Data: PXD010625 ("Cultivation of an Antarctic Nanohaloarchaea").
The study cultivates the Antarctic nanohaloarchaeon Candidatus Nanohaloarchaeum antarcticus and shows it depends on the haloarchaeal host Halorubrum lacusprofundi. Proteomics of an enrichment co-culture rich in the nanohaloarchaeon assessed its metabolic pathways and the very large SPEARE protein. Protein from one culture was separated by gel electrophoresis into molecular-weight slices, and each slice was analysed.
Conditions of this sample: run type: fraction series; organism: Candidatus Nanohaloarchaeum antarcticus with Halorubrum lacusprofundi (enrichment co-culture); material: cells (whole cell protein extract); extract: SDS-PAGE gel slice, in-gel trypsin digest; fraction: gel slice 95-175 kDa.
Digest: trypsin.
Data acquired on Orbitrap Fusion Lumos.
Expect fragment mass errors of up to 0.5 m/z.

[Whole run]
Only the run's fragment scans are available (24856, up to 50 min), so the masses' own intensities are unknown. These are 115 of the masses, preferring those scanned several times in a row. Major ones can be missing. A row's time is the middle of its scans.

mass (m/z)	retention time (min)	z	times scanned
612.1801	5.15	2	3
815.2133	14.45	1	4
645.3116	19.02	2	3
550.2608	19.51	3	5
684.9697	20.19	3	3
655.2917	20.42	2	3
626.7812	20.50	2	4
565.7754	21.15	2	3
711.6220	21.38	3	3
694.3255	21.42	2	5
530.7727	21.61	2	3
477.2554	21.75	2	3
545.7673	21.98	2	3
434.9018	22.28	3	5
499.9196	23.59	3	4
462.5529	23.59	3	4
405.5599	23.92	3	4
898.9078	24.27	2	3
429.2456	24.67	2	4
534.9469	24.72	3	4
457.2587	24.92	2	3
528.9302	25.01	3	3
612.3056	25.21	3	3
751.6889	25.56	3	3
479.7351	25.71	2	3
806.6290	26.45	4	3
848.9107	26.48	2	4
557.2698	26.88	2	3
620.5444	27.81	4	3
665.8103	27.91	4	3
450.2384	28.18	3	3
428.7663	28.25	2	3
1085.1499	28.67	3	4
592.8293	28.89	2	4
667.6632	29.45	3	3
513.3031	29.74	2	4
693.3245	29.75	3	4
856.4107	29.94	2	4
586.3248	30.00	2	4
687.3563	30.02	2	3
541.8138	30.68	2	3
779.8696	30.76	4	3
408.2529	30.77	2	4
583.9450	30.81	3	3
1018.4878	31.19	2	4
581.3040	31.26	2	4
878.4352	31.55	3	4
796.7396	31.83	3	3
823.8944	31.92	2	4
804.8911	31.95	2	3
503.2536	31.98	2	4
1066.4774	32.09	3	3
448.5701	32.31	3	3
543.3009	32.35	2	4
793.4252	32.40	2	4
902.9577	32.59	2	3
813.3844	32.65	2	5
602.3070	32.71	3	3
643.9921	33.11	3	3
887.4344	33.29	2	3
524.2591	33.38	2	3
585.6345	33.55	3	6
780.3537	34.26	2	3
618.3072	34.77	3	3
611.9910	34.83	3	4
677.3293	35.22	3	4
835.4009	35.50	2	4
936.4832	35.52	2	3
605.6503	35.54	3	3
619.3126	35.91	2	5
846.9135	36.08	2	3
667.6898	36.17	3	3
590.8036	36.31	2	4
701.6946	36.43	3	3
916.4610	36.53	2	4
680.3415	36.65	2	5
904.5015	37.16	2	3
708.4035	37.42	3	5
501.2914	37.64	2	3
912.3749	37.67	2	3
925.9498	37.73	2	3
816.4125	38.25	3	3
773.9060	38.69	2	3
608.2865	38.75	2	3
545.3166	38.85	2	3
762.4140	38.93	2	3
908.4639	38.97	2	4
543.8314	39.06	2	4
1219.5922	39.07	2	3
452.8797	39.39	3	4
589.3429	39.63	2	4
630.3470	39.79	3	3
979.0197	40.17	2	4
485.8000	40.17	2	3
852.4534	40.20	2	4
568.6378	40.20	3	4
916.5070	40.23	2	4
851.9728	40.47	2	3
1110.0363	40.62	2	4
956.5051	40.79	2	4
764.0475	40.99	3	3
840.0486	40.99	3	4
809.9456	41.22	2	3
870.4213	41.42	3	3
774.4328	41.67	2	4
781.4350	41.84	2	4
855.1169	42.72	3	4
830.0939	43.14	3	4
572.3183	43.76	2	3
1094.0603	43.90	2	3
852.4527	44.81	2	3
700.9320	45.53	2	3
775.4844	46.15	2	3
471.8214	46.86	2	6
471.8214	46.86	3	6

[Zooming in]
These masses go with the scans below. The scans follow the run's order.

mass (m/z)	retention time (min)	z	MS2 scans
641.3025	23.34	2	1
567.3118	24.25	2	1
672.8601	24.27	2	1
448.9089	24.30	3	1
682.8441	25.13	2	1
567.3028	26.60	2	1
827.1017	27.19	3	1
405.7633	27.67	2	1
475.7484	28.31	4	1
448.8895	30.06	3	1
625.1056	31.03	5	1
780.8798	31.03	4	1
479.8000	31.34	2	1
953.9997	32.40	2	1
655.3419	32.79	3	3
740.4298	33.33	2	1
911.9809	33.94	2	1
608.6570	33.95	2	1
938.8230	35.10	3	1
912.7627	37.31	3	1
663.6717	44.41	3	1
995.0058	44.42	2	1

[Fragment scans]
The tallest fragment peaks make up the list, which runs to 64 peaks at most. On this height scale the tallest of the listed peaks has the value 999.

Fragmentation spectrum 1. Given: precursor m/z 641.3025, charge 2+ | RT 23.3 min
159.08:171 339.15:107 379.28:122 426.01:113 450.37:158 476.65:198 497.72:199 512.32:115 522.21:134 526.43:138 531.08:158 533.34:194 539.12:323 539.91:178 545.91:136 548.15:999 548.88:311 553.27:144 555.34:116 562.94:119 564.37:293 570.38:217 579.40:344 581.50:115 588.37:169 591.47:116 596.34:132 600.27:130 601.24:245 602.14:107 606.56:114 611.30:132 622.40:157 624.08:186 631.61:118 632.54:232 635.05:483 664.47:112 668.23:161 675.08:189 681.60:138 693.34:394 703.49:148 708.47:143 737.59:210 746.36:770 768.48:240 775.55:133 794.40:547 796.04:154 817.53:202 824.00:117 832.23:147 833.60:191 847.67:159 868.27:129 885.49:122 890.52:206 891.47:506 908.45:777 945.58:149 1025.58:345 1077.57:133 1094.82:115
Peptide candidates: none found

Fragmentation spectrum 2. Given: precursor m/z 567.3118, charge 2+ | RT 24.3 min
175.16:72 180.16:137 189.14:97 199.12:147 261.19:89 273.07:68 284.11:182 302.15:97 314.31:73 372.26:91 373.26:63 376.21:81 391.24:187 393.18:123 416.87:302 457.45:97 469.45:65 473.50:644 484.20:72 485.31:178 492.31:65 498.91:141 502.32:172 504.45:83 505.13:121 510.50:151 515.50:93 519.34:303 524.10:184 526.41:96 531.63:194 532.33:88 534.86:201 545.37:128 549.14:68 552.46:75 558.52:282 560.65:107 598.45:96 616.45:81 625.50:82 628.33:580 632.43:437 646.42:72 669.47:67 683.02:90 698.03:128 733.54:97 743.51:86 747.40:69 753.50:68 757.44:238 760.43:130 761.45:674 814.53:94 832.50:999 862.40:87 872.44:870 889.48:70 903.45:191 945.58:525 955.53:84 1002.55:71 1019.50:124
Peptide candidates:
#1 STLAELKSER (99%)
Assigned peaks: 175.16 [y1] | 391.24 [y3] | 519.34 [y4] | 632.43 [y5] | 761.45 [y6] | 832.50 [y7] | 416.87 [y7++] | 945.58 [y8] | 473.50 [y8++] | 524.10 [y9++] | 189.14 [b2] | 302.15 [b3] | 502.32 [b5] | 743.51 [b7] | 284.11 [b3-H2O] | 484.20 [b5-H2O] | 372.26 [b7++ or y6-H2O++] | 558.52 [precursor-H2O++]

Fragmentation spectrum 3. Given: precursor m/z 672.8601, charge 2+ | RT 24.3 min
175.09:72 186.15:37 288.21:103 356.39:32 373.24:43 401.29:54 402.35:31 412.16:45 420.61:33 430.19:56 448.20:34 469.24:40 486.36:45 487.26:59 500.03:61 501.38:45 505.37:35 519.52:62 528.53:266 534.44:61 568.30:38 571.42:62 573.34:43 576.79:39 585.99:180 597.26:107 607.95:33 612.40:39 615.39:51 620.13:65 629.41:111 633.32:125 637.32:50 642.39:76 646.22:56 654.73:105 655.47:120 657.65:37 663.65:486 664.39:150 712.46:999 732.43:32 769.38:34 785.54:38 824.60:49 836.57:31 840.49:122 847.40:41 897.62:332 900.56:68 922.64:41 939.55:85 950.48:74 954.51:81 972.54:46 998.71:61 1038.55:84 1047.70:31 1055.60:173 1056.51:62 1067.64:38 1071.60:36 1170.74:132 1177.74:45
Peptide candidates:
#1 SSDGTGKPEIVVR (99%)
Assigned peaks: 373.24 [y3] | 486.36 [y4] | 615.39 [y5] | 712.46 [y6] | 840.49 [y7] | 897.62 [y8] | 998.71 [y9] | 1055.60 [y10] | 528.53 [y10++] | 1170.74 [y11] | 629.41 [y12++] | 448.20 [b5] | 633.32 [b7] | 972.54 [b10] | 1071.60 [b11] | 469.24 [y4-NH3] | 1038.55 [y10-NH3] | 430.19 [b5-H2O] | 487.26 [b6-H2O] | 954.51 [b10-H2O] | 585.99 [y11++ or b12++] | 663.65 [precursor-H2O++] | 1056.51 [y10 isotope]

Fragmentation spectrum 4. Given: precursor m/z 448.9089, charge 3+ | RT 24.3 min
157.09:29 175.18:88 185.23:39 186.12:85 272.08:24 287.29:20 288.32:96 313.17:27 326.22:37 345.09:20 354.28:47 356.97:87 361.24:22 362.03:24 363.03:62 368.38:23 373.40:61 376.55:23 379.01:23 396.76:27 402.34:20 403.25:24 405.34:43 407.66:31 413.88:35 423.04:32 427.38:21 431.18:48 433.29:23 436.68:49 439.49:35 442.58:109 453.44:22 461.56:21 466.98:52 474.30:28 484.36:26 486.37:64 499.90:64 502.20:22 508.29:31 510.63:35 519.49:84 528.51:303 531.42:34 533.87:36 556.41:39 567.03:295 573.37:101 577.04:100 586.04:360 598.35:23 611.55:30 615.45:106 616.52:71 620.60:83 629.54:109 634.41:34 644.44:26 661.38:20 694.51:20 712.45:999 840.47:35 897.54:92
Same neutral mass as scan 3, in a different charge state and at about the same time. Shared peaks include scan 3's y3, y4, y5, y6, y8, y10++ and y12++.
Peptide candidates:
#1 SSDGTGKPEIVVR (99%)
Assigned peaks: 175.18 [y1] | 373.40 [y3] | 486.37 [y4] | 615.45 [y5] | 712.45 [y6] | 897.54 [y8] | 499.90 [y9++] | 528.51 [y10++] | 629.54 [y12++] | 519.49 [y10-H2O++] | 620.60 [y12-H2O++] | 356.97 [y6++ or b8-H2O++] | 577.04 [b12-H2O++ or y11-H2O++] | 586.04 [y11++ or b12++]

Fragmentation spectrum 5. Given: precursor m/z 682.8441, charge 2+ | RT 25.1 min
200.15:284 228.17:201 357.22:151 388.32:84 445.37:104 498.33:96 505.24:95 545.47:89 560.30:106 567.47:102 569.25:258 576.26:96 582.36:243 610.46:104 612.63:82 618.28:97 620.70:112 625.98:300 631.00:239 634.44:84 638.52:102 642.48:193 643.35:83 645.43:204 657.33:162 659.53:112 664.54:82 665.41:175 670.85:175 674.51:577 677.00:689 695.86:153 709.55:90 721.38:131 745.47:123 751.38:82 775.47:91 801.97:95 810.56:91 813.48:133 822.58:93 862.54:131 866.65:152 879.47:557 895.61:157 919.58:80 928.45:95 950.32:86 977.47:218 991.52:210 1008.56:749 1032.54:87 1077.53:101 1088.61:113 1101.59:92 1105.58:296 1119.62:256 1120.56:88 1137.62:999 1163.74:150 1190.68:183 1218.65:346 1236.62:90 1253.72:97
Peptide candidates:
#1 ELNETFKEAQR (80%)
Assigned peaks: 879.47 [y7] | 1008.56 [y8] | 357.22 [b3] | 862.54 [b7] | 991.52 [b8] | 1190.68 [b10] | 1105.58 [y9-NH3] | 1218.65 [y10-NH3] | 569.25 [b5-H2O]

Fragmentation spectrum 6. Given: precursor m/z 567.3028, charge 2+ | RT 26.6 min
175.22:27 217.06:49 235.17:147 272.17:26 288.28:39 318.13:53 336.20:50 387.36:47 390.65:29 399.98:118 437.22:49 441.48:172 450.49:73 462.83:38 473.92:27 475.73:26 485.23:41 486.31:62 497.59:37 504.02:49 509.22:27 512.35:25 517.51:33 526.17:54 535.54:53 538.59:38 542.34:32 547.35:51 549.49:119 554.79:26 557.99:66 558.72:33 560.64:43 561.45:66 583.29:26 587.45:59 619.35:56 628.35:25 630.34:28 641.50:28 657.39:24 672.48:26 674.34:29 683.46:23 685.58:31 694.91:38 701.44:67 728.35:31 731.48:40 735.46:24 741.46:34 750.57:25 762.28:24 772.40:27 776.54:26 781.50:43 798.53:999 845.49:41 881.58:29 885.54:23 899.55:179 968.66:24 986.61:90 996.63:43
Peptide candidates:
#1 M[Oxidation]STPADKVLR (99%)
Assigned peaks: 175.22 [y1] | 288.28 [y2] | 387.36 [y3] | 630.34 [y5] | 701.44 [y6] | 798.53 [y7] | 399.98 [y7++] | 899.55 [y8] | 986.61 [y9] | 235.17 [b2] | 336.20 [b3] | 619.35 [b6] | 683.46 [y6-H2O] | 781.50 [y7-NH3] | 881.58 [y8-H2O] | 441.48 [y8-H2O++] | 968.66 [y9-H2O] | 217.06 [b2-H2O] | 318.13 [b3-H2O] | 486.31 [b5-H2O]

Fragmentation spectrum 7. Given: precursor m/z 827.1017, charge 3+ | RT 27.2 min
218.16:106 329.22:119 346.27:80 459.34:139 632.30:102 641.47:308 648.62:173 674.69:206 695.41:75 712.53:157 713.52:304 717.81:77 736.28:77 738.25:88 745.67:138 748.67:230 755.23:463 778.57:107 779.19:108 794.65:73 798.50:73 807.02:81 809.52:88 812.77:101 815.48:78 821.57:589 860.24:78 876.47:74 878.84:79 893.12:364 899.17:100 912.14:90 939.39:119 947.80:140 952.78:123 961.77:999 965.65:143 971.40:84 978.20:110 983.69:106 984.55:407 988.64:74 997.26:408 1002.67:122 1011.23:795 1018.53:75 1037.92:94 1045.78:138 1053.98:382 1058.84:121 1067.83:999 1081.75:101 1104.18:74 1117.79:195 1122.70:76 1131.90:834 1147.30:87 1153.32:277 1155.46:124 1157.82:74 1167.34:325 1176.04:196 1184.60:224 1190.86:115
Peptide candidates:
#1 VAGDIARGEDAELTTREHVLQAK (99%)
Assigned peaks: 218.16 [y2] | 346.27 [y3] | 459.34 [y4] | 695.41 [y6] | 1081.75 [y9] | 648.62 [y11++] | 748.67 [y13++] | 899.17 [y16++] | 1155.46 [y21++] | 1190.86 [y22++] | 984.55 [b10] | 1184.60 [b12] | 893.12 [b17++] | 961.77 [b18++] | 641.47 [b18+++] | 1011.23 [b19++] | 674.69 [b19+++] | 1067.83 [b20++] | 1131.90 [b21++] | 1167.34 [b22++] | 778.57 [b22+++] | 329.22 [y3-NH3] | 1117.79 [y20-H2O++] | 1122.70 [b21-H2O++] | 821.57 [precursor-H2O+++]

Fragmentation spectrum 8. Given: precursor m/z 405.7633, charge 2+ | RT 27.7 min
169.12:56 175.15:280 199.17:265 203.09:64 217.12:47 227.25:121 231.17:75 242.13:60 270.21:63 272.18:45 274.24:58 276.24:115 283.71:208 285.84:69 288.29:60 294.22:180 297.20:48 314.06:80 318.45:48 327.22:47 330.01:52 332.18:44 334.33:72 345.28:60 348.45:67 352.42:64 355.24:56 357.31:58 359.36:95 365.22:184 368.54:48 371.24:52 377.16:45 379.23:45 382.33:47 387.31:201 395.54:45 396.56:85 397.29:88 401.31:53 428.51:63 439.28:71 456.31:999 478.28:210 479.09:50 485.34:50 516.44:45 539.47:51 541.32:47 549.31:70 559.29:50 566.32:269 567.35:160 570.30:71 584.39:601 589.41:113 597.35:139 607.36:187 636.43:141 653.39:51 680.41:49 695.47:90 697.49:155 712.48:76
Peptide candidates:
#1 LLQPAIR (99%)
Assigned peaks: 175.15 [y1] | 288.29 [y2] | 359.36 [y3] | 456.31 [y4] | 584.39 [y5] | 697.49 [y6] | 227.25 [b2] | 355.24 [b3] | 636.43 [b6] | 270.21 [y2-H2O] | 439.28 [y4-NH3] | 680.41 [y6-NH3] | 199.17 [a2] | 327.22 [a3]

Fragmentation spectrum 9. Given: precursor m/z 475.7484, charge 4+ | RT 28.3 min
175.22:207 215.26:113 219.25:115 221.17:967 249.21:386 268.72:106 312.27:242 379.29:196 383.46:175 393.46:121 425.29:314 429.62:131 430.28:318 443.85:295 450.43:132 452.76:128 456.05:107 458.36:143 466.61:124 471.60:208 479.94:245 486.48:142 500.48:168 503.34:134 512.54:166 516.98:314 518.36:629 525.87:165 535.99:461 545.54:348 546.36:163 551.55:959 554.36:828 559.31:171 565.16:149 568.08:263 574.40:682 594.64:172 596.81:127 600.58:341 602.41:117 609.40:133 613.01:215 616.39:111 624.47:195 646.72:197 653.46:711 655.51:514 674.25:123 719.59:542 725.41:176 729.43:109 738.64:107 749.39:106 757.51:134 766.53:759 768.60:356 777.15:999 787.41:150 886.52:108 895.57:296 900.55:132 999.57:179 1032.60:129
Peptide candidates:
#1 TFVDKYNHELVEIHR (99%)
Assigned peaks: 175.22 [y1] | 312.27 [y2] | 425.29 [y3] | 554.36 [y4] | 653.46 [y5] | 766.53 [y6] | 895.57 [y7] | 1032.60 [y8] | 516.98 [y8++] | 655.51 [y10++] | 719.59 [y11++] | 777.15 [y12++] | 518.36 [y12+++] | 551.55 [y13+++] | 600.58 [y14+++] | 249.21 [b2] | 503.34 [b8++] | 568.08 [b9++] | 624.47 [b10++] | 674.25 [b11++] | 738.64 [b12++] | 729.43 [b12-H2O++] | 221.17 [a2] | 471.60 [precursor-H2O++++]

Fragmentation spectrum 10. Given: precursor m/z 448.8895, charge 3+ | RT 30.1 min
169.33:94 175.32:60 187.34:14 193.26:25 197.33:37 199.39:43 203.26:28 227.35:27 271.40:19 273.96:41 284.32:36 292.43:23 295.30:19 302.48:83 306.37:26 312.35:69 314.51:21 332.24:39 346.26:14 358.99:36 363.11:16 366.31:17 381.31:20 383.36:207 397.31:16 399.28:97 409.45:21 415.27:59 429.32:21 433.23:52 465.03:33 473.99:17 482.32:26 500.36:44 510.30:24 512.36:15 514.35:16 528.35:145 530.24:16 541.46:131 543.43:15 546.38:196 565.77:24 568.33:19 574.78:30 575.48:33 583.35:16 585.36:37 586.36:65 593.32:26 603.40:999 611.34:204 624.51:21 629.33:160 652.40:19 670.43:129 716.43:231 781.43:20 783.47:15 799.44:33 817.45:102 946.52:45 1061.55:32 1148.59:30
Peptide candidates:
#1 PVSDETLGYAHR (99%)
Assigned peaks: 175.32 [y1] | 312.35 [y2] | 383.36 [y3] | 546.38 [y4] | 603.40 [y5] | 302.48 [y5++] | 716.43 [y6] | 358.99 [y6++] | 817.45 [y7] | 409.45 [y7++] | 946.52 [y8] | 1061.55 [y9] | 1148.59 [y10] | 574.78 [y10++] | 624.51 [y11++] | 197.33 [b2] | 284.32 [b3] | 399.28 [b4] | 528.35 [b5] | 629.33 [b6] | 799.44 [b8] | 585.36 [y5-H2O] | 381.31 [b4-H2O] | 510.30 [b5-H2O] | 611.34 [b6-H2O] | 306.37 [b6-H2O++] | 781.43 [b8-H2O] | 169.33 [a2] | 500.36 [a5]

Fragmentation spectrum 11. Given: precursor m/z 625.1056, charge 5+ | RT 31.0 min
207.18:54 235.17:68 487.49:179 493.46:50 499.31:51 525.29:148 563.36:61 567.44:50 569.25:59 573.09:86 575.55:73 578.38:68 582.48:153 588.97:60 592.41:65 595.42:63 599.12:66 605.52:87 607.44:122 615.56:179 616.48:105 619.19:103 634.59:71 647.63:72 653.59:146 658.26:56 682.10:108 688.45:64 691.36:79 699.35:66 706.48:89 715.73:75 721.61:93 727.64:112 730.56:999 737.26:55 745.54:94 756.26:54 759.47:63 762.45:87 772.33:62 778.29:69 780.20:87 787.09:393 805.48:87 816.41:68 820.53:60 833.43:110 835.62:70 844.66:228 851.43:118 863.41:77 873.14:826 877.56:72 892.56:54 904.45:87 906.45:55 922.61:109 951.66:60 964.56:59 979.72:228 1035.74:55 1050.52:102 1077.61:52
Peptide candidates:
#1 AYVEEDGSAQLGGVGDLPSERVEALEHHR as its M+1 isotope (99%)
Assigned peaks: 578.38 [y4] | 762.45 [y6] | 682.10 [y11++] | 730.56 [y12++] | 787.09 [y13++] | 844.66 [y14++] | 873.14 [y15++] | 615.56 [y16+++] | 979.72 [y18++] | 653.59 [y18+++] | 805.48 [y23+++] | 235.17 [b2] | 592.41 [b5] | 851.43 [b8] | 1050.52 [b10] | 745.54 [y6-NH3] | 833.43 [b8-H2O] | 904.45 [b9-H2O] | 207.18 [a2] | 582.48 [y15+++ or b11++] | 922.61 [y16++ or b9]

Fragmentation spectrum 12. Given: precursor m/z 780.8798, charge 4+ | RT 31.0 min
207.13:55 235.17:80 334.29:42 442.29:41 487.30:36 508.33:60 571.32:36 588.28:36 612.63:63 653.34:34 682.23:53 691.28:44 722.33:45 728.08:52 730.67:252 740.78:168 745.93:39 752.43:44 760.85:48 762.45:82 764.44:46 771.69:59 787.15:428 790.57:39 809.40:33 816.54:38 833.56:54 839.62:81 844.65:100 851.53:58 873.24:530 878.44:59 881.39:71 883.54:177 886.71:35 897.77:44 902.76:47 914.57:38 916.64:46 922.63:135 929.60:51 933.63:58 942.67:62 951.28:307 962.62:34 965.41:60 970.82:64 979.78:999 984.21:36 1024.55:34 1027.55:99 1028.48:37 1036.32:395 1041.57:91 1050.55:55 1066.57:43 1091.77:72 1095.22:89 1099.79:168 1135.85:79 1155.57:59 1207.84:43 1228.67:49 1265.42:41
Peptide candidates:
#1 AYVEEDGSAQLGGVGDLPSERVEALEHHR (99%)
Assigned peaks: 762.45 [y6] | 730.67 [y12++] | 787.15 [y13++] | 844.65 [y14++] | 873.24 [y15++] | 922.63 [y16++] | 951.28 [y17++] | 979.78 [y18++] | 1036.32 [y19++] | 1099.79 [y20++] | 1135.85 [y21++] | 1207.84 [y23++] | 1265.42 [y24++] | 235.17 [b2] | 334.29 [b3] | 764.44 [b7] | 851.53 [b8] | 1050.55 [b10] | 207.13 [a2]

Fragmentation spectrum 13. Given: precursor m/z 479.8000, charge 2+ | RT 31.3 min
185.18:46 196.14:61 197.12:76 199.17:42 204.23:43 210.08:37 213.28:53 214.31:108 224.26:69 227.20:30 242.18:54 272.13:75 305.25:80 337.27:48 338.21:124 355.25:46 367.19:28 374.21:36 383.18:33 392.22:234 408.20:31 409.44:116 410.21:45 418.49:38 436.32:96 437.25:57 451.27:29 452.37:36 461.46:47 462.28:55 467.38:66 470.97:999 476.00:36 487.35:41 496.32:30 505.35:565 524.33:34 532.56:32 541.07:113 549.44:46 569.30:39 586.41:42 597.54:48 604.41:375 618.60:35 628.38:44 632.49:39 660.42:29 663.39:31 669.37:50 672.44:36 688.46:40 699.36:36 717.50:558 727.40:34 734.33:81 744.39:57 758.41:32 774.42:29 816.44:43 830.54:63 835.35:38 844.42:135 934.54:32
Peptide candidates:
#1 QLLVLSTGK (65%)
#2 QIIVLSTGK (35%)
These differ only by I and L, which have the same mass.
Assigned peaks under the best match: 204.23 [y2] | 305.25 [y3] | 392.22 [y4] | 505.35 [y5] | 604.41 [y6] | 717.50 [y7] | 830.54 [y8] | 242.18 [b2] | 355.25 [b3] | 374.21 [y4-H2O] | 487.35 [y5-H2O] | 586.41 [y6-H2O] | 224.26 [b2-H2O] | 337.27 [b3-H2O] | 338.21 [b3-NH3] | 436.32 [b4-H2O] | 549.44 [b5-H2O] | 214.31 [a2] | 470.97 [precursor-H2O++]

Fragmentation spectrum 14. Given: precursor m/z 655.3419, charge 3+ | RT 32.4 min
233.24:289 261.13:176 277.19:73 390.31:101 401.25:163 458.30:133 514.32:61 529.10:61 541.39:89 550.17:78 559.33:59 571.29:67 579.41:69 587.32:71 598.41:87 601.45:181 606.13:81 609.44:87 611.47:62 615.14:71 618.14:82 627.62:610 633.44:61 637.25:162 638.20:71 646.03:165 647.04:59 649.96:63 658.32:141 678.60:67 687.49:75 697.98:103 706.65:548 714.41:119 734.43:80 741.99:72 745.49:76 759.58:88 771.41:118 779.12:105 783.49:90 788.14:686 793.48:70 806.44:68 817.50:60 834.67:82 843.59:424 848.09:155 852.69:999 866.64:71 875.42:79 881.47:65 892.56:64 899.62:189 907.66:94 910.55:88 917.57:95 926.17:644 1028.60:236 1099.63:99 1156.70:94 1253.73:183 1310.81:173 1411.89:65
Peptide candidates: no reliable match

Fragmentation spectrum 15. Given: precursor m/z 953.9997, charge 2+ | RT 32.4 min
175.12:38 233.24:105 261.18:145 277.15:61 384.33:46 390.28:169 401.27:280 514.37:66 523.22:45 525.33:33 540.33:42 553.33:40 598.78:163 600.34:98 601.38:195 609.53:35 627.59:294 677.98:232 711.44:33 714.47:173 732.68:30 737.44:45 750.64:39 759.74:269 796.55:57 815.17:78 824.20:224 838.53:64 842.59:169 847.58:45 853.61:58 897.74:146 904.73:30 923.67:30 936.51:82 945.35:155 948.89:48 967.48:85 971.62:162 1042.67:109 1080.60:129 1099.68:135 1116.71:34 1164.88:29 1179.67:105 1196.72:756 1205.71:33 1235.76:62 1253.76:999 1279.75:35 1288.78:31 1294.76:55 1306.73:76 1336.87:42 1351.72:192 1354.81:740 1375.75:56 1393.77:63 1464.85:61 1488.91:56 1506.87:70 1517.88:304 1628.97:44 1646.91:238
Peptide candidates:
#1 IFEYTGPGAEKLSIPER (99%)
Assigned peaks: 175.12 [y1] | 401.27 [y3] | 514.37 [y4] | 601.38 [y5] | 714.47 [y6] | 842.59 [y7] | 971.62 [y8] | 1042.67 [y9] | 1099.68 [y10] | 1196.72 [y11] | 598.78 [y11++] | 1253.76 [y12] | 627.59 [y12++] | 1354.81 [y13] | 677.98 [y13++] | 1517.88 [y14] | 759.74 [y14++] | 1646.91 [y15] | 824.20 [y15++] | 897.74 [y16++] | 261.18 [b2] | 390.28 [b3] | 553.33 [b4] | 711.44 [b6] | 936.51 [b9] | 1306.73 [b12] | 1393.77 [b13] | 1506.87 [b14] | 384.33 [y3-NH3] | 1179.67 [y11-NH3] | 1235.76 [y12-H2O] | 1336.87 [y13-H2O] | 1628.97 [y15-H2O] | 847.58 [b8-H2O] | 1288.78 [b12-H2O] | 1375.75 [b13-H2O] | 1488.91 [b14-H2O] | 233.24 [a2] | 525.33 [a4] | 945.35 [precursor-H2O++]

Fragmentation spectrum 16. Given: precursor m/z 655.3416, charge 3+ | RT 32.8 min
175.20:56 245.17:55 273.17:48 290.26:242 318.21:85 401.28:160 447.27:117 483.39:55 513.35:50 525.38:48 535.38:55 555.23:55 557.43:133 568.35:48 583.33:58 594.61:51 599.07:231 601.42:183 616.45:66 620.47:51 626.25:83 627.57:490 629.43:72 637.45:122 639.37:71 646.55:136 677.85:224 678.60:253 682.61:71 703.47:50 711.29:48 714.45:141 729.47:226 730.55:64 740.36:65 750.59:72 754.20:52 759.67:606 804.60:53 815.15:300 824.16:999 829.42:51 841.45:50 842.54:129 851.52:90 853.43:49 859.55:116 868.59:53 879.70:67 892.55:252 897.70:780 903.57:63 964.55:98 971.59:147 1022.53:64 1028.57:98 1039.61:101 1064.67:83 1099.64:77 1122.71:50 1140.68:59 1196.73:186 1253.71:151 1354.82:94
Relative to scan 15, this peptide measures about 57.02 Da heavier. Shared peaks include that scan's y11++, y12, y12++, y13, y13++, y14++, y15++ and y16++. Shifted by that mass: that scan's b2 to 318.21, b3 to 447.27.
Peptide candidates:
#1 [Carbamidomethyl]-IFEYTGPGAEKLSIPER (65%)
Assigned peaks: 175.20 [y1] | 401.28 [y3] | 601.42 [y5] | 714.45 [y6] | 842.54 [y7] | 971.59 [y8] | 1099.64 [y10] | 1196.73 [y11] | 599.07 [y11++] | 1253.71 [y12] | 627.57 [y12++] | 1354.82 [y13] | 677.85 [y13++] | 759.67 [y14++] | 824.16 [y15++] | 897.70 [y16++] | 318.21 [b2] | 447.27 [b3] | 711.29 [b5] | 626.25 [b11++] | 682.61 [b12++] | 583.33 [y5-H2O] | 815.15 [y15-H2O++] | 290.26 [a2] | 740.36 [a6]

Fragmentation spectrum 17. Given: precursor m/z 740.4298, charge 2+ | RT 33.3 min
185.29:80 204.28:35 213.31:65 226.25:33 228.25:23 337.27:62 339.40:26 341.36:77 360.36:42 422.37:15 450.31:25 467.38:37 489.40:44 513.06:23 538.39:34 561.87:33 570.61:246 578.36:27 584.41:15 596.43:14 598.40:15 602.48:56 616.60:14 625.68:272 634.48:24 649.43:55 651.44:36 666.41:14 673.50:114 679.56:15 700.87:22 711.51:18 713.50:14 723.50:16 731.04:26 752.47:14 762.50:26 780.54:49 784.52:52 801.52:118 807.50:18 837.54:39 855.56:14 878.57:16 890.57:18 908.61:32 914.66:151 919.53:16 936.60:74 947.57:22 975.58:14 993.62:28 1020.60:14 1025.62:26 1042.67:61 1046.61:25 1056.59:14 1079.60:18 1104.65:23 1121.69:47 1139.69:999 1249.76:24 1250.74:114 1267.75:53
Peptide candidates:
#1 IVQPQLQALEGVGK (99%)
Assigned peaks: 204.28 [y2] | 360.36 [y4] | 489.40 [y5] | 602.48 [y6] | 673.50 [y7] | 337.27 [y7++] | 801.52 [y8] | 914.66 [y9] | 1042.67 [y10] | 1139.69 [y11] | 570.61 [y11++] | 1267.75 [y12] | 634.48 [y12++] | 213.31 [b2] | 341.36 [b3] | 679.56 [b6] | 784.52 [y8-NH3] | 1025.62 [y10-NH3] | 1121.69 [y11-H2O] | 1249.76 [y12-H2O] | 1250.74 [y12-NH3] | 625.68 [y12-H2O++] | 185.29 [a2] | 538.39 [a5] | 651.44 [a6]

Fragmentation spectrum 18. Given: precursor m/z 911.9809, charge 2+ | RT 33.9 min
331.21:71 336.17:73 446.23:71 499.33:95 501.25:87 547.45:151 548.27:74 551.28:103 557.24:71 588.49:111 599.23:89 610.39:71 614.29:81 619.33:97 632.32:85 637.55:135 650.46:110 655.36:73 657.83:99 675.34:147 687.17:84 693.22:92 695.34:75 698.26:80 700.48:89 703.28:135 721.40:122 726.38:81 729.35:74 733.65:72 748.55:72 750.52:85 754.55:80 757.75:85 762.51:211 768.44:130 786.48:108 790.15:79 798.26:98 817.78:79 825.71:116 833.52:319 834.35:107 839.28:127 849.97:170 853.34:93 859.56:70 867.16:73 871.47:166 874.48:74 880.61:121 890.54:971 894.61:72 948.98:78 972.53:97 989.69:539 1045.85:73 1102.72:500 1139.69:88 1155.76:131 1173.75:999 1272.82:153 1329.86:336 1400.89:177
Peptide candidates:
#1 GYDSAGVALVGASSGLTVAK (99%)
Assigned peaks: 588.49 [y6] | 675.34 [y7] | 762.51 [y8] | 833.52 [y9] | 890.54 [y10] | 989.69 [y11] | 1102.72 [y12] | 1173.75 [y13] | 1272.82 [y14] | 1329.86 [y15] | 1400.89 [y16] | 336.17 [b3] | 551.28 [b6] | 650.46 [b7] | 721.40 [b8] | 1155.76 [y13-H2O] | 632.32 [b7-H2O] | 703.28 [b8-H2O] | 972.53 [b11-H2O] | 834.35 [y9 isotope]

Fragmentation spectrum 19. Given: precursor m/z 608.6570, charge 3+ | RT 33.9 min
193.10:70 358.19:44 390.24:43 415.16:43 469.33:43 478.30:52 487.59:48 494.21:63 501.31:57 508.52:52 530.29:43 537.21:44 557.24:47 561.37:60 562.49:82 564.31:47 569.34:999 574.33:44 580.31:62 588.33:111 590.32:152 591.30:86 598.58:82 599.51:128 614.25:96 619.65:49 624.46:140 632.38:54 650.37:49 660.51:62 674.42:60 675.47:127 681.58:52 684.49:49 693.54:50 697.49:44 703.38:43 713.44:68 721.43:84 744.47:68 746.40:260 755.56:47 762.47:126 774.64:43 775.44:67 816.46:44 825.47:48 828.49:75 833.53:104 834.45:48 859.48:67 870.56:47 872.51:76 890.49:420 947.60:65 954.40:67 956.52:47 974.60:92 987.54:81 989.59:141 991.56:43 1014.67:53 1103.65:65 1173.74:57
Peptide candidates:
#1 GYDSAGVALVGASSGLTVAK as its M+1 isotope (99%)
Assigned peaks: 588.33 [y6] | 675.47 [y7] | 762.47 [y8] | 833.53 [y9] | 890.49 [y10] | 989.59 [y11] | 1173.74 [y13] | 494.21 [b5] | 650.37 [b7] | 721.43 [b8] | 872.51 [y10-H2O] | 632.38 [b7-H2O] | 193.10 [a2]

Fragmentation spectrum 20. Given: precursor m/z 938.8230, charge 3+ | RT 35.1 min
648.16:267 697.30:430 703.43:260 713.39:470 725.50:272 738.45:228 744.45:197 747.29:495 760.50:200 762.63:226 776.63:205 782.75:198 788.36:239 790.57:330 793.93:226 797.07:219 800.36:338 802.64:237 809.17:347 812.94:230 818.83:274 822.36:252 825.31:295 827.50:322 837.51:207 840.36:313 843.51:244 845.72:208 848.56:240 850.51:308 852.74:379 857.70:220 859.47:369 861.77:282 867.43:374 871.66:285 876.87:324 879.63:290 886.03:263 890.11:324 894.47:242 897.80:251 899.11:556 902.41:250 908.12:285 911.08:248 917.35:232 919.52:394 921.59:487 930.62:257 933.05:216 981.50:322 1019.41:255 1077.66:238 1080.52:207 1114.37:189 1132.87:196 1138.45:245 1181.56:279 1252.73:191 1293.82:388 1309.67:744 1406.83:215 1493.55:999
Peptide candidates:
#1 LRPMSQPGPLTDLVGATVDQHESLPR (90%)
Assigned peaks: 738.45 [y6] | 981.50 [y8] | 1080.52 [y9] | 1181.56 [y10] | 1252.73 [y11] | 1309.67 [y12] | 818.83 [y15++] | 713.39 [b6] | 867.43 [b8] | 1077.66 [b10] | 1293.82 [b12] | 1406.83 [b13] | 744.45 [b14-H2O++ or y21+++] | 933.05 [precursor-H2O+++]

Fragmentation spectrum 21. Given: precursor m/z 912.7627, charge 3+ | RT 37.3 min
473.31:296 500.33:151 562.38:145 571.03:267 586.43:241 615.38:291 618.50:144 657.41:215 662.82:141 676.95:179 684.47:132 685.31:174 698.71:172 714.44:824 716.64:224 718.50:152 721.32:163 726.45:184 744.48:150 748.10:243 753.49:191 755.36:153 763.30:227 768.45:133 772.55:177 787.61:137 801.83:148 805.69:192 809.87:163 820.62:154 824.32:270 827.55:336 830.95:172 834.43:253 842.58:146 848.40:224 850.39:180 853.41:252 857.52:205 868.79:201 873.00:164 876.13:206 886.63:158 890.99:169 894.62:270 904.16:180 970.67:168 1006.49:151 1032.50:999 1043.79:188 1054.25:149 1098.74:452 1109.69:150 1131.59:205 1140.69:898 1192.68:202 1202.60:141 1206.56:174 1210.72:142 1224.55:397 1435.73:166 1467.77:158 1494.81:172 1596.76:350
Peptide candidates:
#1 KVWC[Carbamidomethyl]FLGDGEC[Carbamidomethyl]DEPESLGAIGLAGR (99%)
Assigned peaks: 473.31 [y5] | 586.43 [y6] | 657.41 [y7] | 714.44 [y8] | 827.55 [y9] | 1140.69 [y12] | 571.03 [y12++] | 721.32 [b5] | 834.43 [b6] | 1006.49 [b8] | 1192.68 [b10] | 676.95 [b11++] | 1467.77 [b12] | 1596.76 [b13]

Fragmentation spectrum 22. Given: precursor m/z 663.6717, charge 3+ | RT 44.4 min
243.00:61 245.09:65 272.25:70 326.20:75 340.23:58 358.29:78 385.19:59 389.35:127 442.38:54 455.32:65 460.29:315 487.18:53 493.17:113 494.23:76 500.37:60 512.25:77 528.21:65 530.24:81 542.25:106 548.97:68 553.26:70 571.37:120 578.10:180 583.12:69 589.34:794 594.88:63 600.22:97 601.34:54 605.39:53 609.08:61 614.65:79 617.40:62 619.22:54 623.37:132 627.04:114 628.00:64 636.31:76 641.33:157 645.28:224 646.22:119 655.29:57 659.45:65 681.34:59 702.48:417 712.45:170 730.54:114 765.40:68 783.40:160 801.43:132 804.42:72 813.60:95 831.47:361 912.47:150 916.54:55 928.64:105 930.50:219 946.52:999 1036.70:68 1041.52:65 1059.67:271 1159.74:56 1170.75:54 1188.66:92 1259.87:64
Peptide candidates:
#1 ETLESVAAEIDEIEATIR (99%)
Assigned peaks: 389.35 [y3] | 460.29 [y4] | 589.34 [y5] | 702.48 [y6] | 831.47 [y7] | 946.52 [y8] | 1059.67 [y9] | 530.24 [y9++] | 1188.66 [y10] | 594.88 [y10++] | 659.45 [b6] | 730.54 [b7] | 801.43 [b8] | 765.40 [b14++] | 442.38 [y4-H2O] | 571.37 [y5-H2O] | 326.20 [b3-H2O] | 455.32 [b4-H2O] | 542.25 [b5-H2O] | 641.33 [b6-H2O] | 712.45 [b7-H2O] | 783.40 [b8-H2O] | 912.47 [b9-H2O] | 930.50 [b9 or y17++]

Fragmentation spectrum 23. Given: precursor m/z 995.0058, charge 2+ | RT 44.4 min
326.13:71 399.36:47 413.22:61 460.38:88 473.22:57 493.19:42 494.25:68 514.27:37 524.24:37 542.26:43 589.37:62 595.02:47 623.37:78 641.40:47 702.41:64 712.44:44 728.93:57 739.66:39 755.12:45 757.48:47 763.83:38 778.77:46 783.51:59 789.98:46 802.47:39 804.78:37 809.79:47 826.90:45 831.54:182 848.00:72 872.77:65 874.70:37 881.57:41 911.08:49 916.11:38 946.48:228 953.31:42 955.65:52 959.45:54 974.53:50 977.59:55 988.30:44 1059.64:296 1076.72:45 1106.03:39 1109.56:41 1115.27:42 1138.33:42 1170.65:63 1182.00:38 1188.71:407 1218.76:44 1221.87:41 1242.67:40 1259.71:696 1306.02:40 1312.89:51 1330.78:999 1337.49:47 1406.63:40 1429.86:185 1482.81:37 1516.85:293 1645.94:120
Same neutral mass as scan 22, at another charge and at about the same time. The peaks in common include that scan's y4, y5, y7, y8, y9, y10 and y10++.
Peptide candidates:
#1 ETLESVAAEIDEIEATIR (99%)
Assigned peaks: 460.38 [y4] | 589.37 [y5] | 831.54 [y7] | 946.48 [y8] | 1059.64 [y9] | 1188.71 [y10] | 595.02 [y10++] | 1259.71 [y11] | 1330.78 [y12] | 1429.86 [y13] | 1516.85 [y14] | 1645.94 [y15] | 473.22 [b4] | 1170.65 [y10-H2O] | 1242.67 [y11-NH3] | 542.26 [b5-H2O] | 641.40 [b6-H2O] | 712.44 [b7-H2O] | 783.51 [b8-H2O]

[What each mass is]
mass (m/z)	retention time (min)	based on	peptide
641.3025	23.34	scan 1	unlabelled
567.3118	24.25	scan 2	STLAELKSER
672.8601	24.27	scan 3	SSDGTGKPEIVVR
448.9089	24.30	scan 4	SSDGTGKPEIVVR
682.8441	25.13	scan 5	ELNETFKEAQR (uncertain)
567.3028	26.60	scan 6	M[Oxidation]STPADKVLR
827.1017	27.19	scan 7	VAGDIARGEDAELTTREHVLQAK
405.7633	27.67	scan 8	LLQPAIR
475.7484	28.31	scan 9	TFVDKYNHELVEIHR
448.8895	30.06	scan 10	PVSDETLGYAHR
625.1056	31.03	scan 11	AYVEEDGSAQLGGVGDLPSERVEALEHHR as its M+1 isotope
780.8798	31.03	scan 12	AYVEEDGSAQLGGVGDLPSERVEALEHHR
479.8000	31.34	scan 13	QLLVLSTGK (I or L uncertain)
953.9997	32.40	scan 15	IFEYTGPGAEKLSIPER
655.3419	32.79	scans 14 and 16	[Carbamidomethyl]-IFEYTGPGAEKLSIPER (uncertain)
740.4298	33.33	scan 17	IVQPQLQALEGVGK
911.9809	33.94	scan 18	GYDSAGVALVGASSGLTVAK
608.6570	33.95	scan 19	GYDSAGVALVGASSGLTVAK as its M+1 isotope
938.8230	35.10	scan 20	LRPMSQPGPLTDLVGATVDQHESLPR
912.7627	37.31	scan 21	KVWC[Carbamidomethyl]FLGDGEC[Carbamidomethyl]DEPESLGAIGLAGR
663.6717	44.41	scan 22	ETLESVAAEIDEIEATIR
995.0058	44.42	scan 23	ETLESVAAEIDEIEATIR